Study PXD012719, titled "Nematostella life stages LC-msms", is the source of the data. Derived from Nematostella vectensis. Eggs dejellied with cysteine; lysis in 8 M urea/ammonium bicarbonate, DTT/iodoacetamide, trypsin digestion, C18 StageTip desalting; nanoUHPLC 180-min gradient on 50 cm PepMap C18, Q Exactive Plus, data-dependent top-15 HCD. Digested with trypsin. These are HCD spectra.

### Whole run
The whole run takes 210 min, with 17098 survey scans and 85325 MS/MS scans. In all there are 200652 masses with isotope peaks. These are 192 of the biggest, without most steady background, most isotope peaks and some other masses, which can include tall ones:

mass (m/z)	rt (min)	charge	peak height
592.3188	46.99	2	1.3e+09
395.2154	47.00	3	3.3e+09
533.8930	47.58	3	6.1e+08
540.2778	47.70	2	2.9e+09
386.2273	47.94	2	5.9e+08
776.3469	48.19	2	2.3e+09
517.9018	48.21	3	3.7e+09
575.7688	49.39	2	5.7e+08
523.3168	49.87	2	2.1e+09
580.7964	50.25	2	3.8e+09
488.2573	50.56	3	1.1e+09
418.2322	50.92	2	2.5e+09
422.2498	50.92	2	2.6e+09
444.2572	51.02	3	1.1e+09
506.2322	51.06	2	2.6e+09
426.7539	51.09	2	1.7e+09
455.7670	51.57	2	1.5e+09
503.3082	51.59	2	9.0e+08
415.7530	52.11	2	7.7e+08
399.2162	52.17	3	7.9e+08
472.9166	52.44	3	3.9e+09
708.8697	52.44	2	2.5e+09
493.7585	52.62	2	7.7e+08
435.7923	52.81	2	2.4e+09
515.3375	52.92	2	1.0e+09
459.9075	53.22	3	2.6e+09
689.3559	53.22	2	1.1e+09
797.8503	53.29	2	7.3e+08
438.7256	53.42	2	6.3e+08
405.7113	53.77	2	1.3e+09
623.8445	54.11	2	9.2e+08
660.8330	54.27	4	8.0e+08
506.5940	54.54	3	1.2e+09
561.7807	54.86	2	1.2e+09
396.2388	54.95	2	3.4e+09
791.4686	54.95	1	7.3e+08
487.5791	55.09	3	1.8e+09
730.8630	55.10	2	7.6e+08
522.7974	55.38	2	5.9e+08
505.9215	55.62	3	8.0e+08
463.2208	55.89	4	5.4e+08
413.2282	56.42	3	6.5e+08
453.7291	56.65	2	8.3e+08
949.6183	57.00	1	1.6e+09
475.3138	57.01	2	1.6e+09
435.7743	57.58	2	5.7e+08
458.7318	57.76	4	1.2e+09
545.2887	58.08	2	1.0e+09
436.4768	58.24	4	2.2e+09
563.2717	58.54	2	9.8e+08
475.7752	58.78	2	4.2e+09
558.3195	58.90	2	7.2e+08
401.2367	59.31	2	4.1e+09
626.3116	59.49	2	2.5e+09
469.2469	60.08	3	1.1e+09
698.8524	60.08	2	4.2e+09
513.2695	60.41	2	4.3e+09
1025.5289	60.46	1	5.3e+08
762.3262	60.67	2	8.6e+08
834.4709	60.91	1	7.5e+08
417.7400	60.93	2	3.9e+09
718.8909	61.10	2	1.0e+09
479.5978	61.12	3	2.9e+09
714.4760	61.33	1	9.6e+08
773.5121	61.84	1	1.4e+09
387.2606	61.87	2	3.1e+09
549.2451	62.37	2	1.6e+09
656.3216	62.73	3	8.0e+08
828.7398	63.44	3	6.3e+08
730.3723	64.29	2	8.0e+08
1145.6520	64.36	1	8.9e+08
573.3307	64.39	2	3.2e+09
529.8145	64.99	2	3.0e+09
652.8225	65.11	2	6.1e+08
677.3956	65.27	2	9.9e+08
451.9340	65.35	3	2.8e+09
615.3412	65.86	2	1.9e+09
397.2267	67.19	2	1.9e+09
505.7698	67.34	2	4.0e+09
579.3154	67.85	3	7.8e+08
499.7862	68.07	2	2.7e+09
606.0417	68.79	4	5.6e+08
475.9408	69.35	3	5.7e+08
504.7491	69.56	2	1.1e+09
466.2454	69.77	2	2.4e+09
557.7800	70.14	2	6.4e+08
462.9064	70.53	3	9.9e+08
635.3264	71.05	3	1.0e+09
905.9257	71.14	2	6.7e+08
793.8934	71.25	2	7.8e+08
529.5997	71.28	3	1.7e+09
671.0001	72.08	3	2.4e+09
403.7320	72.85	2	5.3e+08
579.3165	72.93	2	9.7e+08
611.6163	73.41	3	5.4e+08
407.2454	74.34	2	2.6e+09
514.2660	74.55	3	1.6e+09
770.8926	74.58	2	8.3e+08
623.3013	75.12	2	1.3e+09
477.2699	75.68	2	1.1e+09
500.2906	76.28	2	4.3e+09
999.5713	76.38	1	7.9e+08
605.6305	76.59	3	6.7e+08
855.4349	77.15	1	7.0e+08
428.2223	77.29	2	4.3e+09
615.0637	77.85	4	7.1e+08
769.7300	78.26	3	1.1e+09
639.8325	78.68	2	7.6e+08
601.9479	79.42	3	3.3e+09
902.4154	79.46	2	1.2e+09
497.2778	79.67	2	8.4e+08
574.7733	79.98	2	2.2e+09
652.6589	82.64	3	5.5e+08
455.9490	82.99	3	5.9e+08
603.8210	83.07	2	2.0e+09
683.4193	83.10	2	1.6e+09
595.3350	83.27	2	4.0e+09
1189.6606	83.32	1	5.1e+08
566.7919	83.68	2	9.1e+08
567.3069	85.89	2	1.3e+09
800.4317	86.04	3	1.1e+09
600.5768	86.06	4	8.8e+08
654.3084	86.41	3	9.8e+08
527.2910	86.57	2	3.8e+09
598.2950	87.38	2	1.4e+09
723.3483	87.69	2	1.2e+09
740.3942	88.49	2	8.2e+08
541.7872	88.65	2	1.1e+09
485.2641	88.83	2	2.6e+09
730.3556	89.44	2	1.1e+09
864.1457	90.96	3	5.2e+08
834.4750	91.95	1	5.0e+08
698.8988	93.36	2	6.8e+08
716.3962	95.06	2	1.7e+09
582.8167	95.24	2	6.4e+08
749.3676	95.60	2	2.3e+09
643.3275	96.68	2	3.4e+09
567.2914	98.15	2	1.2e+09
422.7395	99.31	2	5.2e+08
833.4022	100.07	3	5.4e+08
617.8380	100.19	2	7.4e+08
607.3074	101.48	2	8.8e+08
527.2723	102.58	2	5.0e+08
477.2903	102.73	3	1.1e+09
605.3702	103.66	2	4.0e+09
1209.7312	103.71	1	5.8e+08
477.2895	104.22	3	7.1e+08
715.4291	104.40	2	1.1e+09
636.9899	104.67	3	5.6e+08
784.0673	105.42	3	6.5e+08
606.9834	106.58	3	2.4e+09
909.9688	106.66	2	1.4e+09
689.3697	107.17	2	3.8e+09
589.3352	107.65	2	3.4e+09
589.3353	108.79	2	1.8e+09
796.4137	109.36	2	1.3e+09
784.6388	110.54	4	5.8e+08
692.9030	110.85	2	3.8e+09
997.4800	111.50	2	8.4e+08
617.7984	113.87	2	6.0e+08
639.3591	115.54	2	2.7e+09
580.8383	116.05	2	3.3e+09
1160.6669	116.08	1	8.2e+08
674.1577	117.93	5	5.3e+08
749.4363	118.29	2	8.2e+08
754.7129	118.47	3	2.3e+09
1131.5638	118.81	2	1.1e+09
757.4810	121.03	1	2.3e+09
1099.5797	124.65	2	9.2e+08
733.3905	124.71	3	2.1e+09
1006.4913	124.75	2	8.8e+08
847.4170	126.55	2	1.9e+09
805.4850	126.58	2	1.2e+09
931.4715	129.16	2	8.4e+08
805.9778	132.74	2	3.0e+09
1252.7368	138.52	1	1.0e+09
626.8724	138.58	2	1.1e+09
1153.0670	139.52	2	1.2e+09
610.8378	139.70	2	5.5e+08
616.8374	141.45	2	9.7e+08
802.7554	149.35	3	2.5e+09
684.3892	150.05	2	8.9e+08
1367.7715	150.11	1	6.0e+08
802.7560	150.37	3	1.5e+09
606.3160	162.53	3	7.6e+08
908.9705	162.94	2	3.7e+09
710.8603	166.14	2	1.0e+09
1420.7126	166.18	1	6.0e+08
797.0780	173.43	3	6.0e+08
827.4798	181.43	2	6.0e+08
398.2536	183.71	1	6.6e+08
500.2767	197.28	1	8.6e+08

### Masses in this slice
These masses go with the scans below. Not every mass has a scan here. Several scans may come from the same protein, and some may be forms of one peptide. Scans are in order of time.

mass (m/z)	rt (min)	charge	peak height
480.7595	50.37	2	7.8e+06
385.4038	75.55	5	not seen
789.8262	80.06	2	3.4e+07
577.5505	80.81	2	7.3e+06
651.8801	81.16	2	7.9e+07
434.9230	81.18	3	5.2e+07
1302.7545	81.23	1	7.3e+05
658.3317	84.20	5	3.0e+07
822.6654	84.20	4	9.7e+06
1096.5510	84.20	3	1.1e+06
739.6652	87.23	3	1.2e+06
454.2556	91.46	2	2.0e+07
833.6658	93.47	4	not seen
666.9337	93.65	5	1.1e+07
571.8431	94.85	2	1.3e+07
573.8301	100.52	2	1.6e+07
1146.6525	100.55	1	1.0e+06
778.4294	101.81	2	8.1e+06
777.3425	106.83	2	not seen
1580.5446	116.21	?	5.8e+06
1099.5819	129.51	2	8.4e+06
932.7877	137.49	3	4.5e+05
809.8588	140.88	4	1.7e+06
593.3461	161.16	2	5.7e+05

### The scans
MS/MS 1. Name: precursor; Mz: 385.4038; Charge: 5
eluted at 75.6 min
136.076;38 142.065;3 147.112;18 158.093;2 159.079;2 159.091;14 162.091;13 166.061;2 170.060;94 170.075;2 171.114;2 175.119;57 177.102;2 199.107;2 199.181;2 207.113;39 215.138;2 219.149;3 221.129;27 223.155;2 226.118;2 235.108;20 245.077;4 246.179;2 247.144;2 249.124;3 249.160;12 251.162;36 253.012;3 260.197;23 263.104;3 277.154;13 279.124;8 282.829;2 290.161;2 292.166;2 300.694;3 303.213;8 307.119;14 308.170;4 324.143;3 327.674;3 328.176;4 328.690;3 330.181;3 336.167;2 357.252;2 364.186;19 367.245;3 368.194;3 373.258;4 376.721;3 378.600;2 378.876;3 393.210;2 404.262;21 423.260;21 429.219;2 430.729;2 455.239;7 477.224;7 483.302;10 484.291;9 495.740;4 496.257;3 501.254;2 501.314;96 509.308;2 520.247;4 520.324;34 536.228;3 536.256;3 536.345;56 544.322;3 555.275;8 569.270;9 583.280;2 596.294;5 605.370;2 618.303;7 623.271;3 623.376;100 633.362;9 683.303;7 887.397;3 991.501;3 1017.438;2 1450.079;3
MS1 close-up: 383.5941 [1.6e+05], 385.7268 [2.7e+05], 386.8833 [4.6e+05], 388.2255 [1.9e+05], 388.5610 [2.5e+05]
Assigned peaks:
y1 +R: 175.119
y2 +K: 303.213
y3 +T: 404.262
y4 +P: 501.314
y4^2: 251.162
y5^2 +V: 300.694
y8 +EDF: 991.501
y8^2: 496.257
b2 +WH: 324.143
y1-NH3: 158.093
y4-H2O: 483.302
y4-NH3: 484.291
int. HLG: 308.170
int. HLGF: 455.239
Imm-Y: 136.076
Imm-W: 159.091
Assignment: WHLGFYKEDFVPTKR, firm, 99%
Source protein: Sulfatase N-terminal domain-containing protein (NEMVEDRAFT_v1g174400, A7SUA5)

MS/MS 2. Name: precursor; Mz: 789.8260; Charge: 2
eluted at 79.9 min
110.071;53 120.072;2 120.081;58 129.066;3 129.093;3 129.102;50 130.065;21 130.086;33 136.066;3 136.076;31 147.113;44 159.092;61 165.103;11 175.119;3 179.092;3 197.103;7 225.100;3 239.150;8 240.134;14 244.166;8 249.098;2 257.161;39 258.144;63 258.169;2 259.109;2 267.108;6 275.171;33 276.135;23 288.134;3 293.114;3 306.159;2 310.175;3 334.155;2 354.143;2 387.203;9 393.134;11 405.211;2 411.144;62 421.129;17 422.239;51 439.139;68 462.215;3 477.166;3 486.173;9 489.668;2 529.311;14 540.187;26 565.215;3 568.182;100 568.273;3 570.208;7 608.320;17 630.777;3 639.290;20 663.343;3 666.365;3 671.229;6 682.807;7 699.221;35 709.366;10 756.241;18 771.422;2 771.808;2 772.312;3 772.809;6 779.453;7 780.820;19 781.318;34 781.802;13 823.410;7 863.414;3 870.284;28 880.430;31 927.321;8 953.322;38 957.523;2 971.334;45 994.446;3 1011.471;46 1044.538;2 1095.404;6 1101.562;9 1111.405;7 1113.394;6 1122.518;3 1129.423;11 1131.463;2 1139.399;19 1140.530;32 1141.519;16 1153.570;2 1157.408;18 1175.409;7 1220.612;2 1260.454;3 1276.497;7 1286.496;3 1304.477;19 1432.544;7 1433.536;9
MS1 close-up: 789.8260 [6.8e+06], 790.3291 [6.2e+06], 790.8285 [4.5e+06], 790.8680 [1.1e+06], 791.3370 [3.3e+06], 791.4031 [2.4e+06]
Assigned peaks:
y1 +K: 147.113
y2 +Q: 275.171
y3 +F: 422.239
y4 +W: 608.320
y5 +T: 709.366
y6 +N: 823.410
y7 +G: 880.430
y8 +M: 1011.471
y10^2 +HE: 639.290
y11^2 +S: 682.807
b4: 439.139
b5 +E: 568.182
b6 +M: 699.221
b7 +G: 756.241
b8 +N: 870.284
b9 +T: 971.334
b9^2: 486.173
b10 +W: 1157.408
b11 +F: 1304.477
b12 +Q: 1432.544
y1-H2O: 129.102
y1-NH3: 130.086
y2-H2O: 257.161
y2-NH3: 258.144
y3-NH3: 405.211
y8-NH3: 994.446
y10-NH3^2: 630.777
b4-H2O: 421.129
b9-H2O: 953.322
b9-H2O^2: 477.166
b10-H2O: 1139.399
b10-H2O^2: 570.208
a4: 411.144
a5: 540.187
a6: 671.229
a10: 1129.423
precursor-H2O^2: 780.820
precursor-NH3^2: 781.318
int. SH-CO: 197.103
int. SH: 225.100
int. HE-H2O: 249.098
int. HE: 267.108
int. FQ: 276.135
int. TW: 288.134
int. WF-CO: 306.159
int. WF: 334.155
int. SHE: 354.143
int. WFQ: 462.215
Imm-H: 110.071
Imm-F: 120.081
Imm-W: 159.092
b12 isotope: 1433.536
Assignment: C(pyrocam)ASHEMGNTWFQK, fair, 75%
Source protein: VWFA domain-containing protein (NEMVEDRAFT_v1g225879, A8DW18), if the peptide is right

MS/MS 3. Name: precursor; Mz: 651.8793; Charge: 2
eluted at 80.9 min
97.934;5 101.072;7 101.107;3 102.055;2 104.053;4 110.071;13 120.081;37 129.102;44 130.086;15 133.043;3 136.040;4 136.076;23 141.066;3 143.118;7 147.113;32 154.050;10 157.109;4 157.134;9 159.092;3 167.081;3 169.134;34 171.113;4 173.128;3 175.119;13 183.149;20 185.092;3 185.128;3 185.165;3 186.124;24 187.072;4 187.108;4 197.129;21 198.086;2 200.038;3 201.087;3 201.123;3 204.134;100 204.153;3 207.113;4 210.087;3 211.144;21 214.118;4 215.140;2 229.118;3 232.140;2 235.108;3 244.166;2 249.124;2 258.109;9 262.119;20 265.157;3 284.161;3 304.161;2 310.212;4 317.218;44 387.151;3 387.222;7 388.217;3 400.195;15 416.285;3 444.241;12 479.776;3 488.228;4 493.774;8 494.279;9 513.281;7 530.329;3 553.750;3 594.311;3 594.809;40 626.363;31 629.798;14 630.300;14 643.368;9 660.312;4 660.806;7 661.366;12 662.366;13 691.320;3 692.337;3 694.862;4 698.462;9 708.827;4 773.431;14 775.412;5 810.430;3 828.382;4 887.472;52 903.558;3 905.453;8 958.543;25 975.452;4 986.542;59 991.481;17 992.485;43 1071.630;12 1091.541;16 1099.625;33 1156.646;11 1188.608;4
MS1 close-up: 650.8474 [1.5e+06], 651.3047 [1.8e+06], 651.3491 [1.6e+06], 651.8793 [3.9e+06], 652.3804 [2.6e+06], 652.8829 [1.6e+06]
Assigned peaks:
y1 +K: 147.113
y2 +G: 204.134
y3 +I: 317.218
y4 +V: 416.285
y5 +N: 530.329
y8 +IIF: 903.558
b3 +RQD: 400.195
b4 +I: 513.281
b5 +I: 626.363
b6 +F: 773.431
b6^2: 387.222
b7 +N: 887.472
b7^2: 444.241
b8 +V: 986.542
b8^2: 493.774
b9 +I: 1099.625
b10 +G: 1156.646
y1-H2O: 129.102
y1-NH3: 130.086
y2-H2O: 186.124
y2-NH3: 187.108
a8: 958.543
a9: 1071.630
precursor-NH3^2: 643.368
int. IG-CO: 143.118
int. IG: 171.113
int. DI-CO: 201.123
int. NV: 214.118
int. DI: 229.118
int. FN: 262.119
Imm-Q: 101.072
Imm-K: 101.107
Imm-F: 120.081
b8^2 isotope: 494.279
Assignment: RQDIIFNVIGK, firm, 99%
Source protein: VWFA domain-containing protein (NEMVEDRAFT_v1g225879, A8DW18)

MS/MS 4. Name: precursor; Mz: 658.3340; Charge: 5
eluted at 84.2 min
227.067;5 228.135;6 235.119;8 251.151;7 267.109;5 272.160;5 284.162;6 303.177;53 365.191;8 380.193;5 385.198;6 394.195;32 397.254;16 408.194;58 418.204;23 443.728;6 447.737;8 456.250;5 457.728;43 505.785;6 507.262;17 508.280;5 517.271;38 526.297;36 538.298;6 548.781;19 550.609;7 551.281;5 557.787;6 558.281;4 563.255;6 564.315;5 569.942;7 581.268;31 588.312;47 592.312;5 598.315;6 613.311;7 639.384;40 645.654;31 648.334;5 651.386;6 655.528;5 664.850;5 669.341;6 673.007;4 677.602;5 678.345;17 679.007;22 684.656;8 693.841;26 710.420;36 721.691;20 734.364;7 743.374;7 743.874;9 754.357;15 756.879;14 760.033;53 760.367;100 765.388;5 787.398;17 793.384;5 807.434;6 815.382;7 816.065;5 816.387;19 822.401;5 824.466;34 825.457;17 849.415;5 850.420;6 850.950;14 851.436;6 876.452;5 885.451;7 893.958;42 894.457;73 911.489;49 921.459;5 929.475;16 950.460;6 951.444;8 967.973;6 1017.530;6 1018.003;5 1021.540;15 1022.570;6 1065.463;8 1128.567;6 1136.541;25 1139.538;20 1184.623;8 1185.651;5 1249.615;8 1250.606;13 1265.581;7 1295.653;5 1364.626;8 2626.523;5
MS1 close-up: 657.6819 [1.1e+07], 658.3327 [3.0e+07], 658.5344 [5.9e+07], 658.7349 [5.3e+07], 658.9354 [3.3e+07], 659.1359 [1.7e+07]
Assigned peaks:
y3 +HLK: 397.254
y4 +E: 526.297
y5 +I: 639.384
y6 +A: 710.420
y7 +N: 824.466
y8 +S: 911.489
y8^2: 456.250
y9^2 +V: 505.785
b3 +GAV: 228.135
b4 +H: 365.191
b6 +SE: 581.268
b8 +PH: 815.382
b8^2: 408.194
b9^2 +V: 457.728
b10^2 +V: 507.262
b11^2 +T: 557.787
b15^2: 756.879
b16^3 +H: 550.609
b17^3 +L: 588.312
b19^2 +GD: 967.973
b19^3: 645.654
b20^2 +V: 1017.530
b21^3 +E: 721.691
b22^2 +D: 1139.538
b22^3: 760.033
b27^3: 921.459
y4-H2O: 508.280
y7-NH3: 807.434
y8-NH3: 894.457
y8-NH3^2: 447.737
b6-H2O: 563.255
b11-H2O^2: 548.781
b12-H2O^2: 598.315
int. PH: 235.119
int. HL: 251.151
int. EH: 267.109
int. IEH: 380.193
b22^3 isotope: 760.367
Assignment: GAVHSEPHVVTVNGQHLGDVEDVSNAIEHLK, firm, 99%
Source protein: VWFA domain-containing protein (NEMVEDRAFT_v1g225879, A8DW18)
Further peaks fit a co-eluting peptide: LASTLVHLGEYQAAVDGAR/3 at m/z 657.68, with b3 272.160, y3 303.177, y4 418.204, y5 517.271, y12 1249.615

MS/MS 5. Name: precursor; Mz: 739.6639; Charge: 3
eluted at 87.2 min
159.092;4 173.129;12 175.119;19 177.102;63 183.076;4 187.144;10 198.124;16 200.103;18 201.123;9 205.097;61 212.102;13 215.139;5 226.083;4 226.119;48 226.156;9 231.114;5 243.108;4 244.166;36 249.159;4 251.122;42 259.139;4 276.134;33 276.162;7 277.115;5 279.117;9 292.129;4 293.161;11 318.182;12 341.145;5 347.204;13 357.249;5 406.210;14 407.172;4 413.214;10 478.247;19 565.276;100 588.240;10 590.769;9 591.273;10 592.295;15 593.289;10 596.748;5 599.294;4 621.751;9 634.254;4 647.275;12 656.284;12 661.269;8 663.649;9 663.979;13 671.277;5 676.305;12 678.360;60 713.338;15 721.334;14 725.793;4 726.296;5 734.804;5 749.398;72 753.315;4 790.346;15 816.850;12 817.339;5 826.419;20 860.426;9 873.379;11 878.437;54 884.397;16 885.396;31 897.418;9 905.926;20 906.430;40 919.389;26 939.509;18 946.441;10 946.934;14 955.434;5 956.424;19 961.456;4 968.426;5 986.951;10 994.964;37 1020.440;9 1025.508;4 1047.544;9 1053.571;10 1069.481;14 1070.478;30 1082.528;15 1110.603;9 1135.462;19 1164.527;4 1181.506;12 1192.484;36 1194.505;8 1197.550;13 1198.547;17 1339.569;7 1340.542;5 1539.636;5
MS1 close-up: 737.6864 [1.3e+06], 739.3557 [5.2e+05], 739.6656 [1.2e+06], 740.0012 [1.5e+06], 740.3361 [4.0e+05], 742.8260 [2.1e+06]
Assigned peaks:
y1 +R: 175.119
y3 +AT: 347.204
y4 +M: 478.247
y5 +S: 565.276
y6 +I: 678.360
y7 +A: 749.398
y8 +E: 878.437
y9 +F: 1025.508
y10 +G: 1082.528
y11 +D: 1197.550
b6: 676.305
b7 +N: 790.346
b8 +E: 919.389
b9 +T: 1020.440
b10 +D: 1135.462
b11 +G: 1192.484
b11^2: 596.748
b12 +F: 1339.569
b13^2 +E: 734.804
b14 +A: 1539.636
y2-NH3: 259.139
y4-NH3^2: 231.114
y8-H2O: 860.426
y11-NH3^2: 590.769
b11-NH3^2: 588.240
b12-H2O^2: 661.269
b13-H2O^2: 725.793
b13-NH3^2: 726.296
y11-NH3^2 isotope: 591.273
y11 isotope: 1198.547
Assignment: FADRADNETDGFEAISMATR, firm, 99%
Source protein: VWFA domain-containing protein (NEMVEDRAFT_v1g225879, A8DW18)
Further peaks fit a co-eluting peptide: MFQNAYEWC(cam)VK/2 at m/z 738.32, with b2 279.117, y3 406.210, b3 407.172, y4 592.295, y5 721.334, y6 884.397, y7 955.434, y8 1069.481

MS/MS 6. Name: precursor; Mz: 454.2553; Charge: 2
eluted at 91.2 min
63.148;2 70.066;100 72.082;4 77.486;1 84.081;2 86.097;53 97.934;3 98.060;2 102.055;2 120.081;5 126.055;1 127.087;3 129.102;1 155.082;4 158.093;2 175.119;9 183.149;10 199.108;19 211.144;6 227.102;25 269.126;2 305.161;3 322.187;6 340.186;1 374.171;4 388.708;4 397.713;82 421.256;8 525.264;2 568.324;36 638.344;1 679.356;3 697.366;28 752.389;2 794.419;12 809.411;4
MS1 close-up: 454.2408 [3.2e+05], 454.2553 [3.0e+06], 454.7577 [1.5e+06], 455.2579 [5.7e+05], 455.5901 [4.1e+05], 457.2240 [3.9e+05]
Assigned peaks:
y1 +R: 175.119
y2 +F: 322.187
y3 +V: 421.256
y4 +F: 568.324
y5 +E: 697.366
y6 +P: 794.419
y6^2: 397.713
b2 +LP: 211.144
b3 +E: 340.186
y1-NH3: 158.093
y2-NH3: 305.161
y5-H2O: 679.356
y6-H2O^2: 388.708
a2: 183.149
int. PE-CO: 199.108
int. PE: 227.102
int. PEF: 374.171
Imm-P: 70.066
Imm-V: 72.082
Imm-L/I: 86.097
Imm-E: 102.055
Imm-F: 120.081
Assignment: LPEFVFR, firm, 98%
Source protein: VWFA domain-containing protein (NEMVEDRAFT_v1g225879, A8DW18)

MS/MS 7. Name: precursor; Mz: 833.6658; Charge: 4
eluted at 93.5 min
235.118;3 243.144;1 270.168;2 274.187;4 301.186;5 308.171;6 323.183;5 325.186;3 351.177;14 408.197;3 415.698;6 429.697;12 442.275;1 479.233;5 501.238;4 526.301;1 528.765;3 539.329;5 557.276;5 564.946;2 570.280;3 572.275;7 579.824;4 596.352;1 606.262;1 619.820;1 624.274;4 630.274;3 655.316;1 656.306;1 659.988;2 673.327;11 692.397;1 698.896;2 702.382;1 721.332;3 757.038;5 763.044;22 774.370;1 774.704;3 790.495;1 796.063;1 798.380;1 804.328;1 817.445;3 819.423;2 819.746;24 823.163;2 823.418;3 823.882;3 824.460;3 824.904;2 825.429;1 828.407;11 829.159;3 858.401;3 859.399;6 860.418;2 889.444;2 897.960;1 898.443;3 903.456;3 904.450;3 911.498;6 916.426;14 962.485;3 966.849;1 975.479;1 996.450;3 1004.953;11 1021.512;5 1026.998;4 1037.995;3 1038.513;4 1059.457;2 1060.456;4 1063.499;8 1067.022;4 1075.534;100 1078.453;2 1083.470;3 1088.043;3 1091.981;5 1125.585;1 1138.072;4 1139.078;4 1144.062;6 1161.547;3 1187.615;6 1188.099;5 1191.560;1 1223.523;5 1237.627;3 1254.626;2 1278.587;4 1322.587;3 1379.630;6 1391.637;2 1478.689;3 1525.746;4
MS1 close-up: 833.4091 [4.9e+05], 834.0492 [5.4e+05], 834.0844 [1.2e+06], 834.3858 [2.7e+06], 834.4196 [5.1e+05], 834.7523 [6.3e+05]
Assigned peaks:
y4: 526.301
y7 +NAI: 824.460
y8 +S: 911.498
y10 +DV: 1125.585
y11 +E: 1254.626
y14 +GDV: 1525.746
y19^2: 1037.995
y21^2 +TV: 1138.072
y22^2 +V: 1187.615
b22^2: 1161.547
b22^3: 774.704
y6-H2O: 692.397
y11-NH3: 1237.627
precursor-H2O^4: 829.159
Assignment: GAVHSE(co2)PHVVTVNGQHLGDVEDVSNAIEHLK, speculative, 30%
Source protein: VWFA domain-containing protein (NEMVEDRAFT_v1g225879, A8DW18), if the peptide is right

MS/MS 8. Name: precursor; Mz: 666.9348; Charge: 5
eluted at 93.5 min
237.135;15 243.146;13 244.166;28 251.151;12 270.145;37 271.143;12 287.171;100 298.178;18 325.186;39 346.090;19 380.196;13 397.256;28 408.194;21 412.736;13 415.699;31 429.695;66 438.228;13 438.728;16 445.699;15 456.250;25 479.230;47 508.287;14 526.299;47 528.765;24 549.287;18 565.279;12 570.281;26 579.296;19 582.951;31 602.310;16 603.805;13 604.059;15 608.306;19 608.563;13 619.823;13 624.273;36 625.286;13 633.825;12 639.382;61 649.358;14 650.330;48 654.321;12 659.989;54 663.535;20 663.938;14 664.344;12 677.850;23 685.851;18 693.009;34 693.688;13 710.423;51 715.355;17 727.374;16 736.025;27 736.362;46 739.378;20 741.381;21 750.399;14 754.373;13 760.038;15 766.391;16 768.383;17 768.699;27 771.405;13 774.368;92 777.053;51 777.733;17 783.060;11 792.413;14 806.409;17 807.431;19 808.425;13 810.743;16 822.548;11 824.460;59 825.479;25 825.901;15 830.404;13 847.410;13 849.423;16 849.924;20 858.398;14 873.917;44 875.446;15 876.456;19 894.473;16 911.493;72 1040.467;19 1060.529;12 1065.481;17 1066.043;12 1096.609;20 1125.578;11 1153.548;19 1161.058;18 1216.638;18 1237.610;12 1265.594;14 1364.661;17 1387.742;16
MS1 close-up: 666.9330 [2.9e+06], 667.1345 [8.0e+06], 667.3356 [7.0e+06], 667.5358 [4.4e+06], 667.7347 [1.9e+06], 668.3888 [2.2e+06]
Compared with scan 4, the neutral mass is about 43.00 Da heavier. Recurring here: scan 4's y3, y4, y5, y6, y7, y8 and y8^2. Shifted by that mass, divided by the ion's charge: that scan's b3 to 271.143, b4 to 408.194, b6 to 624.273, b8 to 858.398, b8^2 to 429.695.
Assigned peaks:
y3 +HLK: 397.256
y4 +E: 526.299
y5 +I: 639.382
y6 +A: 710.423
y7 +N: 824.460
y7^2: 412.736
y8 +S: 911.493
y8^2: 456.250
y10 +DV: 1125.578
y18^3: 654.321
b3 +(carb)-GAV: 271.143
b4 +H: 408.194
b6 +SE: 624.273
b8 +PH: 858.398
b8^2: 429.695
b9^2 +V: 479.230
b10^2 +V: 528.765
b11^2 +T: 579.296
b13^2 +VN: 685.851
b19^3: 659.989
b20^3 +V: 693.009
b21^3 +E: 736.025
b22^2 +D: 1161.058
b22^3: 774.368
y4-H2O: 508.287
y7-NH3: 807.431
y8-NH3: 894.473
y11-NH3: 1237.610
y14-H2O^2: 754.373
b11-H2O^2: 570.281
b12-H2O^2: 619.823
a3: 243.146
precursor-NH3^5: 663.535
int. VH: 237.135
int. HL: 251.151
b21^3 isotope: 736.362
Assignment: (carb)-GAVHSEPHVVTVNGQHLGDVEDVSNAIEHLK, good, 85%
Source protein: VWFA domain-containing protein (NEMVEDRAFT_v1g225879, A8DW18)

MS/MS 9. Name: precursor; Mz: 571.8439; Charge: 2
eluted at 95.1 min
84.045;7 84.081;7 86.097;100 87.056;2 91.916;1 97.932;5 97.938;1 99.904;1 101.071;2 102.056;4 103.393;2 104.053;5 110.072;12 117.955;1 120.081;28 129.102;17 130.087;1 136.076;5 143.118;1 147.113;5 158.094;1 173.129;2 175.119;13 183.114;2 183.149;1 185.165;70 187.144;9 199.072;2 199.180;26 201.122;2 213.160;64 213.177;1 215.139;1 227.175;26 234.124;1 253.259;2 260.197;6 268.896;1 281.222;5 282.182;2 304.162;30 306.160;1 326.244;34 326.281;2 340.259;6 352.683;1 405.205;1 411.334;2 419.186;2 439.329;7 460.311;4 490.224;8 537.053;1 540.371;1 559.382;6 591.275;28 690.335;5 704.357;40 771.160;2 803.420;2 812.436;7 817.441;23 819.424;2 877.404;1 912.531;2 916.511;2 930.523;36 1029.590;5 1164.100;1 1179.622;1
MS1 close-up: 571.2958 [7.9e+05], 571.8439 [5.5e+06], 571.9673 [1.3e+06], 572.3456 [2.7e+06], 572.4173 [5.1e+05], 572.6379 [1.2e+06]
Assigned peaks:
y1 +R: 175.119
y2 +E: 304.162
y3 +D: 419.186
y4 +A: 490.224
y5 +T: 591.275
y6 +L: 704.357
y6^2: 352.683
y7 +L: 817.441
y8 +L: 930.523
y9 +V: 1029.590
b2 +IV: 213.160
b3 +L: 326.244
b4 +L: 439.329
y1-NH3: 158.094
a2: 185.165
a4: 411.334
int. LT-CO: 187.144
int. LL-CO: 199.180
int. LT: 215.139
int. LL: 227.175
int. LLL: 340.259
Imm-E-H2O: 84.045
Imm-L/I: 86.097
Imm-E: 102.056
Assignment: IVLLLTADER, firm, 99%
Source protein: VWFA domain-containing protein (NEMVEDRAFT_v1g225879, A8DW18)

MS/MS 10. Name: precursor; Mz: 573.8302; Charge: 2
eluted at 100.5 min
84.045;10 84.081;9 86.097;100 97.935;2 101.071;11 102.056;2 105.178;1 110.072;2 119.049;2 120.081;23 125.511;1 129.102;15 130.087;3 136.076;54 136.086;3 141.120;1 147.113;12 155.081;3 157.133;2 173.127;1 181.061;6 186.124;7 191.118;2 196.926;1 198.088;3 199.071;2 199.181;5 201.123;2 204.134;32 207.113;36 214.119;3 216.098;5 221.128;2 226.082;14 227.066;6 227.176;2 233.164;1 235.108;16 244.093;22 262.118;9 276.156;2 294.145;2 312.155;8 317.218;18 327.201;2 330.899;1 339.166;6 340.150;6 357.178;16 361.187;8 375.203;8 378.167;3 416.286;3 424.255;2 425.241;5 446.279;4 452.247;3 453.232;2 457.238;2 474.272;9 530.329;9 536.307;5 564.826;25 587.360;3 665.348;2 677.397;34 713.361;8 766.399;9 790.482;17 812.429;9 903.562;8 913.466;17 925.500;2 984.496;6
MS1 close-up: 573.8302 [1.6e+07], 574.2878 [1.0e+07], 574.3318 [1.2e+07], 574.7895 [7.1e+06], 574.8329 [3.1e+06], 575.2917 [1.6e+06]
Compared with scan 3, the neutral mass is about 156.10 Da lighter. Recurring here: that scan's y1, y2, y3, y4, y5 and y8. Shifted by that mass: scan 3's b3 to 244.093 (b2 here), b4 to 357.178 (b3 here).
Assigned peaks:
y1 +K: 147.113
y2 +G: 204.134
y3 +I: 317.218
y4 +V: 416.286
y5 +N: 530.329
y6 +F: 677.397
y7 +I: 790.482
y8 +I: 903.562
b2 +QD: 244.093
b3 +I: 357.178
y1-H2O: 129.102
y1-NH3: 130.087
y2-H2O: 186.124
b2-H2O: 226.082
b2-NH3: 227.066
b3-H2O: 339.166
b3-NH3: 340.150
b4-H2O: 452.247
b4-NH3: 453.232
b6-H2O: 713.361
b7-H2O: 812.429
a1: 101.071
a2: 216.098
precursor-H2O^2: 564.826
int. II-CO: 199.181
int. NV: 214.119
int. II: 227.176
int. FN: 262.118
int. NVI: 327.201
int. FNV: 361.187
int. IFN: 375.203
int. IFNV: 474.272
Imm-Q-NH3: 84.045
Imm-K-NH3: 84.081
Imm-L/I: 86.097
Imm-F: 120.081
Assignment: QDIIFNVIGK, firm, 99%
Source protein: VWFA domain-containing protein (NEMVEDRAFT_v1g225879, A8DW18)
Further peaks fit a co-eluting peptide: YAFTEFLEK/2 at m/z 574.29, with b2 235.108, y2 276.156, y4 536.307, y5 665.348, y6 766.399, y7 913.466

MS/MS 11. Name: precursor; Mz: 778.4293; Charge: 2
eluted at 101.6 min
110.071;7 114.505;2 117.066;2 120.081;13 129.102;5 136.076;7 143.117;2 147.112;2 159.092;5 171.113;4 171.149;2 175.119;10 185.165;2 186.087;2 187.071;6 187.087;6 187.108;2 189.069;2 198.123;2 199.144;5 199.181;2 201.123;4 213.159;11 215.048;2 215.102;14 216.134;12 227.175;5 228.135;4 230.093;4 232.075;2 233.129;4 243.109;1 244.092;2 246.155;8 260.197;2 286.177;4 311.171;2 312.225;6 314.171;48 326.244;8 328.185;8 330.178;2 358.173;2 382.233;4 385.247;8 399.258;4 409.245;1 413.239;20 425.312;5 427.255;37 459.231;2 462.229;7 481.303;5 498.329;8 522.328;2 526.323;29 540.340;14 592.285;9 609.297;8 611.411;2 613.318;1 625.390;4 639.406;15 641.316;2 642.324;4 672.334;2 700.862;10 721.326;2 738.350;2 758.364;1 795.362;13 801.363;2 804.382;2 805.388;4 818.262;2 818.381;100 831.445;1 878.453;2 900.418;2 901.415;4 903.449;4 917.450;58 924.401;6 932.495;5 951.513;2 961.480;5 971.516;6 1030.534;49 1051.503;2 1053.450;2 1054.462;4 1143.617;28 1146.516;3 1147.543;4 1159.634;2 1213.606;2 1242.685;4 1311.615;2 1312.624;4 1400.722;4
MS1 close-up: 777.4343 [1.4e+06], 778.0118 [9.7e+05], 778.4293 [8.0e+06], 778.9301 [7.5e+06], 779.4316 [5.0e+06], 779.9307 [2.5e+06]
Assigned peaks:
y1 +R: 175.119
y5: 592.285
y6 +E: 721.326
y7 +P: 818.381
y8 +V: 917.450
y8^2: 459.231
y9 +I: 1030.534
y10 +L: 1143.617
y11 +V: 1242.685
b2 +VD: 215.102
b3 +V: 314.171
b4 +V: 413.239
b5 +L: 526.323
b6 +I: 639.406
y7-NH3: 801.363
y8-NH3: 900.418
a2: 187.108
a3: 286.177
a4: 385.247
a5: 498.329
a6: 611.411
int. VV-CO: 171.149
int. VL-CO: 185.165
int. QG: 186.087
int. GM: 189.069
int. VV: 199.144
int. LI-CO: 199.181
int. VL: 213.159
int. LI: 227.175
int. VVL: 312.225
int. VLI: 326.244
int. VVLI: 425.312
int. DVVL: 427.255
Assignment: VDVVLIVPETQGMR, firm, 99%
Source protein: VWFA domain-containing protein (NEMVEDRAFT_v1g225879, A8DW18)

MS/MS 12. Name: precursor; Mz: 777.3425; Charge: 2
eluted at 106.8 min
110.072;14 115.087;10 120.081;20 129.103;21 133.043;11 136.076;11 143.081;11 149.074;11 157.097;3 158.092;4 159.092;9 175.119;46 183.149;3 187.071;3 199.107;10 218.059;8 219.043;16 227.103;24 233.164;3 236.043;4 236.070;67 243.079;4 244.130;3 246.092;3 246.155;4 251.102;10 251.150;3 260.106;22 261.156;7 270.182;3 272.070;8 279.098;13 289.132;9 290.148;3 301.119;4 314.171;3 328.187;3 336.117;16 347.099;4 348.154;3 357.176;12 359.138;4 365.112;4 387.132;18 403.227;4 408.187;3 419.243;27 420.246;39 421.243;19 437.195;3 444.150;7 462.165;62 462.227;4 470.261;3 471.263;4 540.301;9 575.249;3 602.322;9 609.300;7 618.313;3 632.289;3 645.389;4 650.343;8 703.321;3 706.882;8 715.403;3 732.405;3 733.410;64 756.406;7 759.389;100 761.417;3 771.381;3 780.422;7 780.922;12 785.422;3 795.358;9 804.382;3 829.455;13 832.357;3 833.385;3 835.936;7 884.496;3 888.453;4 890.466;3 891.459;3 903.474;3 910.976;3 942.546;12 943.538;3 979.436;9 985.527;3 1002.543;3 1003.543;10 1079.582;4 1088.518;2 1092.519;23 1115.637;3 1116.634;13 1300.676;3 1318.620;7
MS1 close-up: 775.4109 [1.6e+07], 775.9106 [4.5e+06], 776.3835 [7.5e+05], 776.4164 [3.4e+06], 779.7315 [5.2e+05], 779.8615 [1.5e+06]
Assigned peaks:
y2 +C(cam)G: 236.070
y3 +E: 365.112
y4 +P: 462.165
y5 +L: 575.249
b5: 632.289
b6 +A: 703.321
b8 +EF: 979.436
b9 +L: 1092.519
b11 +PE: 1318.620
y2-H2O: 218.059
y3-H2O: 347.099
y4-H2O: 444.150
int. AEF: 348.154
int. PEC(cam): 387.132
Imm-F: 120.081
Imm-C(cam): 133.043
Imm-W: 159.092
Assignment: MKGEWAEFLPEC(cam)G, firm, 99%
Source protein: VWFA domain-containing protein (NEMVEDRAFT_v1g225879, A8DW18)

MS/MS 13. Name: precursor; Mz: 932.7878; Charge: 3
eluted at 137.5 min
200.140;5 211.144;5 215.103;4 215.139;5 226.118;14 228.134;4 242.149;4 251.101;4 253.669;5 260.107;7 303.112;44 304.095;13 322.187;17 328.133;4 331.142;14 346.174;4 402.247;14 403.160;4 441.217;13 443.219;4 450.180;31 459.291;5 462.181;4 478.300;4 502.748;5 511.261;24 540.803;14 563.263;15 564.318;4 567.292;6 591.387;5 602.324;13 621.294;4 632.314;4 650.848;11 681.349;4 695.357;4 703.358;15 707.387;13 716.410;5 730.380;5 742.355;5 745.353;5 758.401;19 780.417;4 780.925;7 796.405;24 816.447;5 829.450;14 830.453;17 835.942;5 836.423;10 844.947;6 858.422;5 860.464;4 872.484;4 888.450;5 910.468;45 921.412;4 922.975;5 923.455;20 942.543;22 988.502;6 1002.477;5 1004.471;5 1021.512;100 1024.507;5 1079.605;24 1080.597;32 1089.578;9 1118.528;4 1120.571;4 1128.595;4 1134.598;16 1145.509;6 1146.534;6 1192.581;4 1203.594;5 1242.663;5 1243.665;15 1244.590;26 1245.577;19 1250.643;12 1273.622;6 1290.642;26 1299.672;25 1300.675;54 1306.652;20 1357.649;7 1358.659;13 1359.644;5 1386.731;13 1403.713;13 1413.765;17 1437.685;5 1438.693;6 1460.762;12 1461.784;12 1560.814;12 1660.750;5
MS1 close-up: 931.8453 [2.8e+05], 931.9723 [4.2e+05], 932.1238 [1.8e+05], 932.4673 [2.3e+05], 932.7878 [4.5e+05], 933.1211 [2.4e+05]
Assigned peaks:
y2 +FR: 322.187
y3^2 +E: 226.118
y4 +I: 564.318
y5 +M: 695.357
y6 +T: 796.405
y8 +PQ: 1021.512
y8^2: 511.261
y9 +L: 1134.598
y11 +GD: 1306.652
y12 +M: 1437.685
b10: 1145.509
b11 +V: 1244.590
b12 +I: 1357.649
b15 +MGD: 1660.750
y8-NH3^2: 502.748
int. MGD: 304.095
int. TWD: 403.160
b12 isotope: 1358.659
y12 isotope: 1438.693
Assignment: GIDDVTWDKDVIMGDLPQTMIEFR selected as M+2, good, 90%
Source protein: Lysophosphatidic acid phosphatase type 6 (NEMVEDRAFT_v1g243021, A7S5L1)

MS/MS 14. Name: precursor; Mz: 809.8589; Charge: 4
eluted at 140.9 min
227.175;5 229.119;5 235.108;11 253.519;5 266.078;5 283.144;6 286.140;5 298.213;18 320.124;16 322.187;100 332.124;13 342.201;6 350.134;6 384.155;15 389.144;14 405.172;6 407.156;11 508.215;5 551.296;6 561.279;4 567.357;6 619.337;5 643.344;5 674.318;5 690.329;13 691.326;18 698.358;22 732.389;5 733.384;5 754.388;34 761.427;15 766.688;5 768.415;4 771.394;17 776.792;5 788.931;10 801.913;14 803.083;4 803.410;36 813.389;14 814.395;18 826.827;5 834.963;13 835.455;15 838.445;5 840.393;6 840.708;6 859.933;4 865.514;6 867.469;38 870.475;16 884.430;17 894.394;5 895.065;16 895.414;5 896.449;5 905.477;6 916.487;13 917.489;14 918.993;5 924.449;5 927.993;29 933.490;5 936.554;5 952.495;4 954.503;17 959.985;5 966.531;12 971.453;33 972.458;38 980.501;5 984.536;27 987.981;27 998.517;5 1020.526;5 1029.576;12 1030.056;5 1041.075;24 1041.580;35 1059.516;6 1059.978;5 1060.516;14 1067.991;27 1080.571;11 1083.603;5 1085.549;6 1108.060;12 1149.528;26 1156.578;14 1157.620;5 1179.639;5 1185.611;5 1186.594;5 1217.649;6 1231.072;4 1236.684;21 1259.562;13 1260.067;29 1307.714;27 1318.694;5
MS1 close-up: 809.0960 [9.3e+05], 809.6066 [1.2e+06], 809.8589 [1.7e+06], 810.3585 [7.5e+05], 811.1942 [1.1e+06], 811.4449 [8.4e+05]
Assigned peaks:
y2 +FR: 322.187
y6: 754.388
y7 +L: 867.469
y8 +V: 966.531
y9 +N: 1080.571
y10 +H: 1217.649
y11 +T: 1318.694
y12^2 +F: 733.384
y13^2 +H: 801.913
y17^2: 987.981
y18^2 +C(cam): 1067.991
y19^2 +Y: 1149.528
y19^3: 766.688
y20^2 +Y: 1231.072
y21^2 +G: 1259.562
y22^3 +Y: 894.394
b3 +GFD: 320.124
b4 +S: 407.156
b4-H2O: 389.144
int. FDS-H2O: 332.124
int. FDS: 350.134
int. YGY: 384.155
y21^2 isotope: 1260.067
Assignment: GFDSFYGYYC(cam)GAEDHFTHNVLGFLDFR selected as M+2, firm, 99%
Source protein: Sulfatase N-terminal domain-containing protein (NEMVEDRAFT_v1g174400, A7SUA5)

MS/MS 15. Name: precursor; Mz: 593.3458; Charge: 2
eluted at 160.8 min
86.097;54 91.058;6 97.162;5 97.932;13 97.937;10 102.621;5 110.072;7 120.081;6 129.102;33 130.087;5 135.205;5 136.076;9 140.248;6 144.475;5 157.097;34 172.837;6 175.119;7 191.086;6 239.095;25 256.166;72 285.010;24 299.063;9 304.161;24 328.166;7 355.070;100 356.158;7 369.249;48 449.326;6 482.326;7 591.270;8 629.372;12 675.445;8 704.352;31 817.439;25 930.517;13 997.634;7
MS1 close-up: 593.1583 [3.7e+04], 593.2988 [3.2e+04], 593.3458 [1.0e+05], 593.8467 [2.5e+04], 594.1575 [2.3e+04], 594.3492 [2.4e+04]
Against scan 9, this peptide measures about 43.00 Da heavier. The peaks in common include that scan's y1, y2, y5, y6, y7 and y8. Moved by the same mass: that scan's b2 to 256.166, b3 to 369.249, b4 to 482.326.
Assigned peaks:
y1 +R: 175.119
y2 +E: 304.161
y5 +TAD: 591.270
y6 +L: 704.352
y7 +L: 817.439
y8 +L: 930.517
b1 +(carb)-I: 157.097
b2 +V: 256.166
b3 +L: 369.249
b4 +L: 482.326
a1: 129.102
Imm-L/I: 86.097
Assignment: (carb)-IVLLLTADER, good, 90%
Source protein: VWFA domain-containing protein (NEMVEDRAFT_v1g225879, A8DW18)

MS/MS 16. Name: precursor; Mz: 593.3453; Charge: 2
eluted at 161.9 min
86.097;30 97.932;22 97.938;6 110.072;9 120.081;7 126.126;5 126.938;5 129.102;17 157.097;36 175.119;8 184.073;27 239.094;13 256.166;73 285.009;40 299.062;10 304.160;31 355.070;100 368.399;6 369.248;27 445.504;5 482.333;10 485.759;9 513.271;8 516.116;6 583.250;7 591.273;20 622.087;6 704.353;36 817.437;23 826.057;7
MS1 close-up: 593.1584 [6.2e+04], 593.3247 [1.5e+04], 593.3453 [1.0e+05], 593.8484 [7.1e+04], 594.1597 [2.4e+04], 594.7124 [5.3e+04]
The same precursor as scan 15. Recurring here: scan 15's b2, b3, b4, y1, y2, y5, y6 and y7.
Assigned peaks:
y1 +R: 175.119
y2 +E: 304.160
y5 +TAD: 591.273
y6 +L: 704.353
y7 +L: 817.437
b1 +(carb)-I: 157.097
b2 +V: 256.166
b3 +L: 369.248
b4 +L: 482.333
a1: 129.102
Imm-L/I: 86.097
Assignment: (carb)-IVLLLTADER, good, 90%
Source protein: VWFA domain-containing protein (NEMVEDRAFT_v1g225879, A8DW18)

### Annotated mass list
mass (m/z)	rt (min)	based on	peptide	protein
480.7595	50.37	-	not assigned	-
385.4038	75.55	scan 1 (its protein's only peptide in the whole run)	WHLGFYKEDFVPTKR	Sulfatase N-terminal domain-containing protein (A7SUA5) (rests on one peptide)
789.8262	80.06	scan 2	C(pyrocam)ASHEMGNTWFQK (uncertain)	VWFA domain-containing protein (A8DW18), if the peptide is right
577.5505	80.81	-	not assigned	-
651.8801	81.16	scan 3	RQDIIFNVIGK	VWFA domain-containing protein (A8DW18)
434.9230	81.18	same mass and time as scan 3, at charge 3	RQDIIFNVIGK	VWFA domain-containing protein (A8DW18)
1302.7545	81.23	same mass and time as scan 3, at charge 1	RQDIIFNVIGK	VWFA domain-containing protein (A8DW18)
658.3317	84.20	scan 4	GAVHSEPHVVTVNGQHLGDVEDVSNAIEHLK	VWFA domain-containing protein (A8DW18)
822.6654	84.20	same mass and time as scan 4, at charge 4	GAVHSEPHVVTVNGQHLGDVEDVSNAIEHLK	VWFA domain-containing protein (A8DW18)
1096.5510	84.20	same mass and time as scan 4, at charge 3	GAVHSEPHVVTVNGQHLGDVEDVSNAIEHLK	VWFA domain-containing protein (A8DW18)
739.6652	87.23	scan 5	FADRADNETDGFEAISMATR	VWFA domain-containing protein (A8DW18)
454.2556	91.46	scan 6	LPEFVFR	VWFA domain-containing protein (A8DW18)
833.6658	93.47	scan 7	GAVHSE(co2)PHVVTVNGQHLGDVEDVSNAIEHLK (only a guess)	VWFA domain-containing protein (A8DW18), if the peptide is right
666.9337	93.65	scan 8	(carb)-GAVHSEPHVVTVNGQHLGDVEDVSNAIEHLK	VWFA domain-containing protein (A8DW18)
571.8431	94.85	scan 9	IVLLLTADER	VWFA domain-containing protein (A8DW18)
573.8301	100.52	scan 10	QDIIFNVIGK	VWFA domain-containing protein (A8DW18)
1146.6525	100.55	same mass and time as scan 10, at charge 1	QDIIFNVIGK	VWFA domain-containing protein (A8DW18)
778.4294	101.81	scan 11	VDVVLIVPETQGMR	VWFA domain-containing protein (A8DW18)
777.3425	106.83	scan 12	MKGEWAEFLPEC(cam)G	VWFA domain-containing protein (A8DW18)
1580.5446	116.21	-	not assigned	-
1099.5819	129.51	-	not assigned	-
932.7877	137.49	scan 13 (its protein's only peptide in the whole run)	GIDDVTWDKDVIMGDLPQTMIEFR selected as M+2	Lysophosphatidic acid phosphatase type 6 (A7S5L1) (rests on one peptide)
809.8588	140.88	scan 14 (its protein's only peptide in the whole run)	GFDSFYGYYC(cam)GAEDHFTHNVLGFLDFR selected as M+2	Sulfatase N-terminal domain-containing protein (A7SUA5) (rests on one peptide)
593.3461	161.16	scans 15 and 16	(carb)-IVLLLTADER	VWFA domain-containing protein (A8DW18)

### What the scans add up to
- Scans 1 and 14: 2 peptides of Sulfatase N-terminal domain-containing protein (NEMVEDRAFT_v1g174400, A7SUA5). These scans cover residues 126-167 of its 488 residues.
- Scans 3, 4, 5, 6, 8, 9, 10, 11, 12, 15 and 16: 8 peptides of VWFA domain-containing protein (NEMVEDRAFT_v1g225879, A8DW18). These scans cover residues 16-28, 47-60, 66-72, 93-143, 153-162 and 180-190 of its 219 residues. Scans 2 and 7 may belong here too.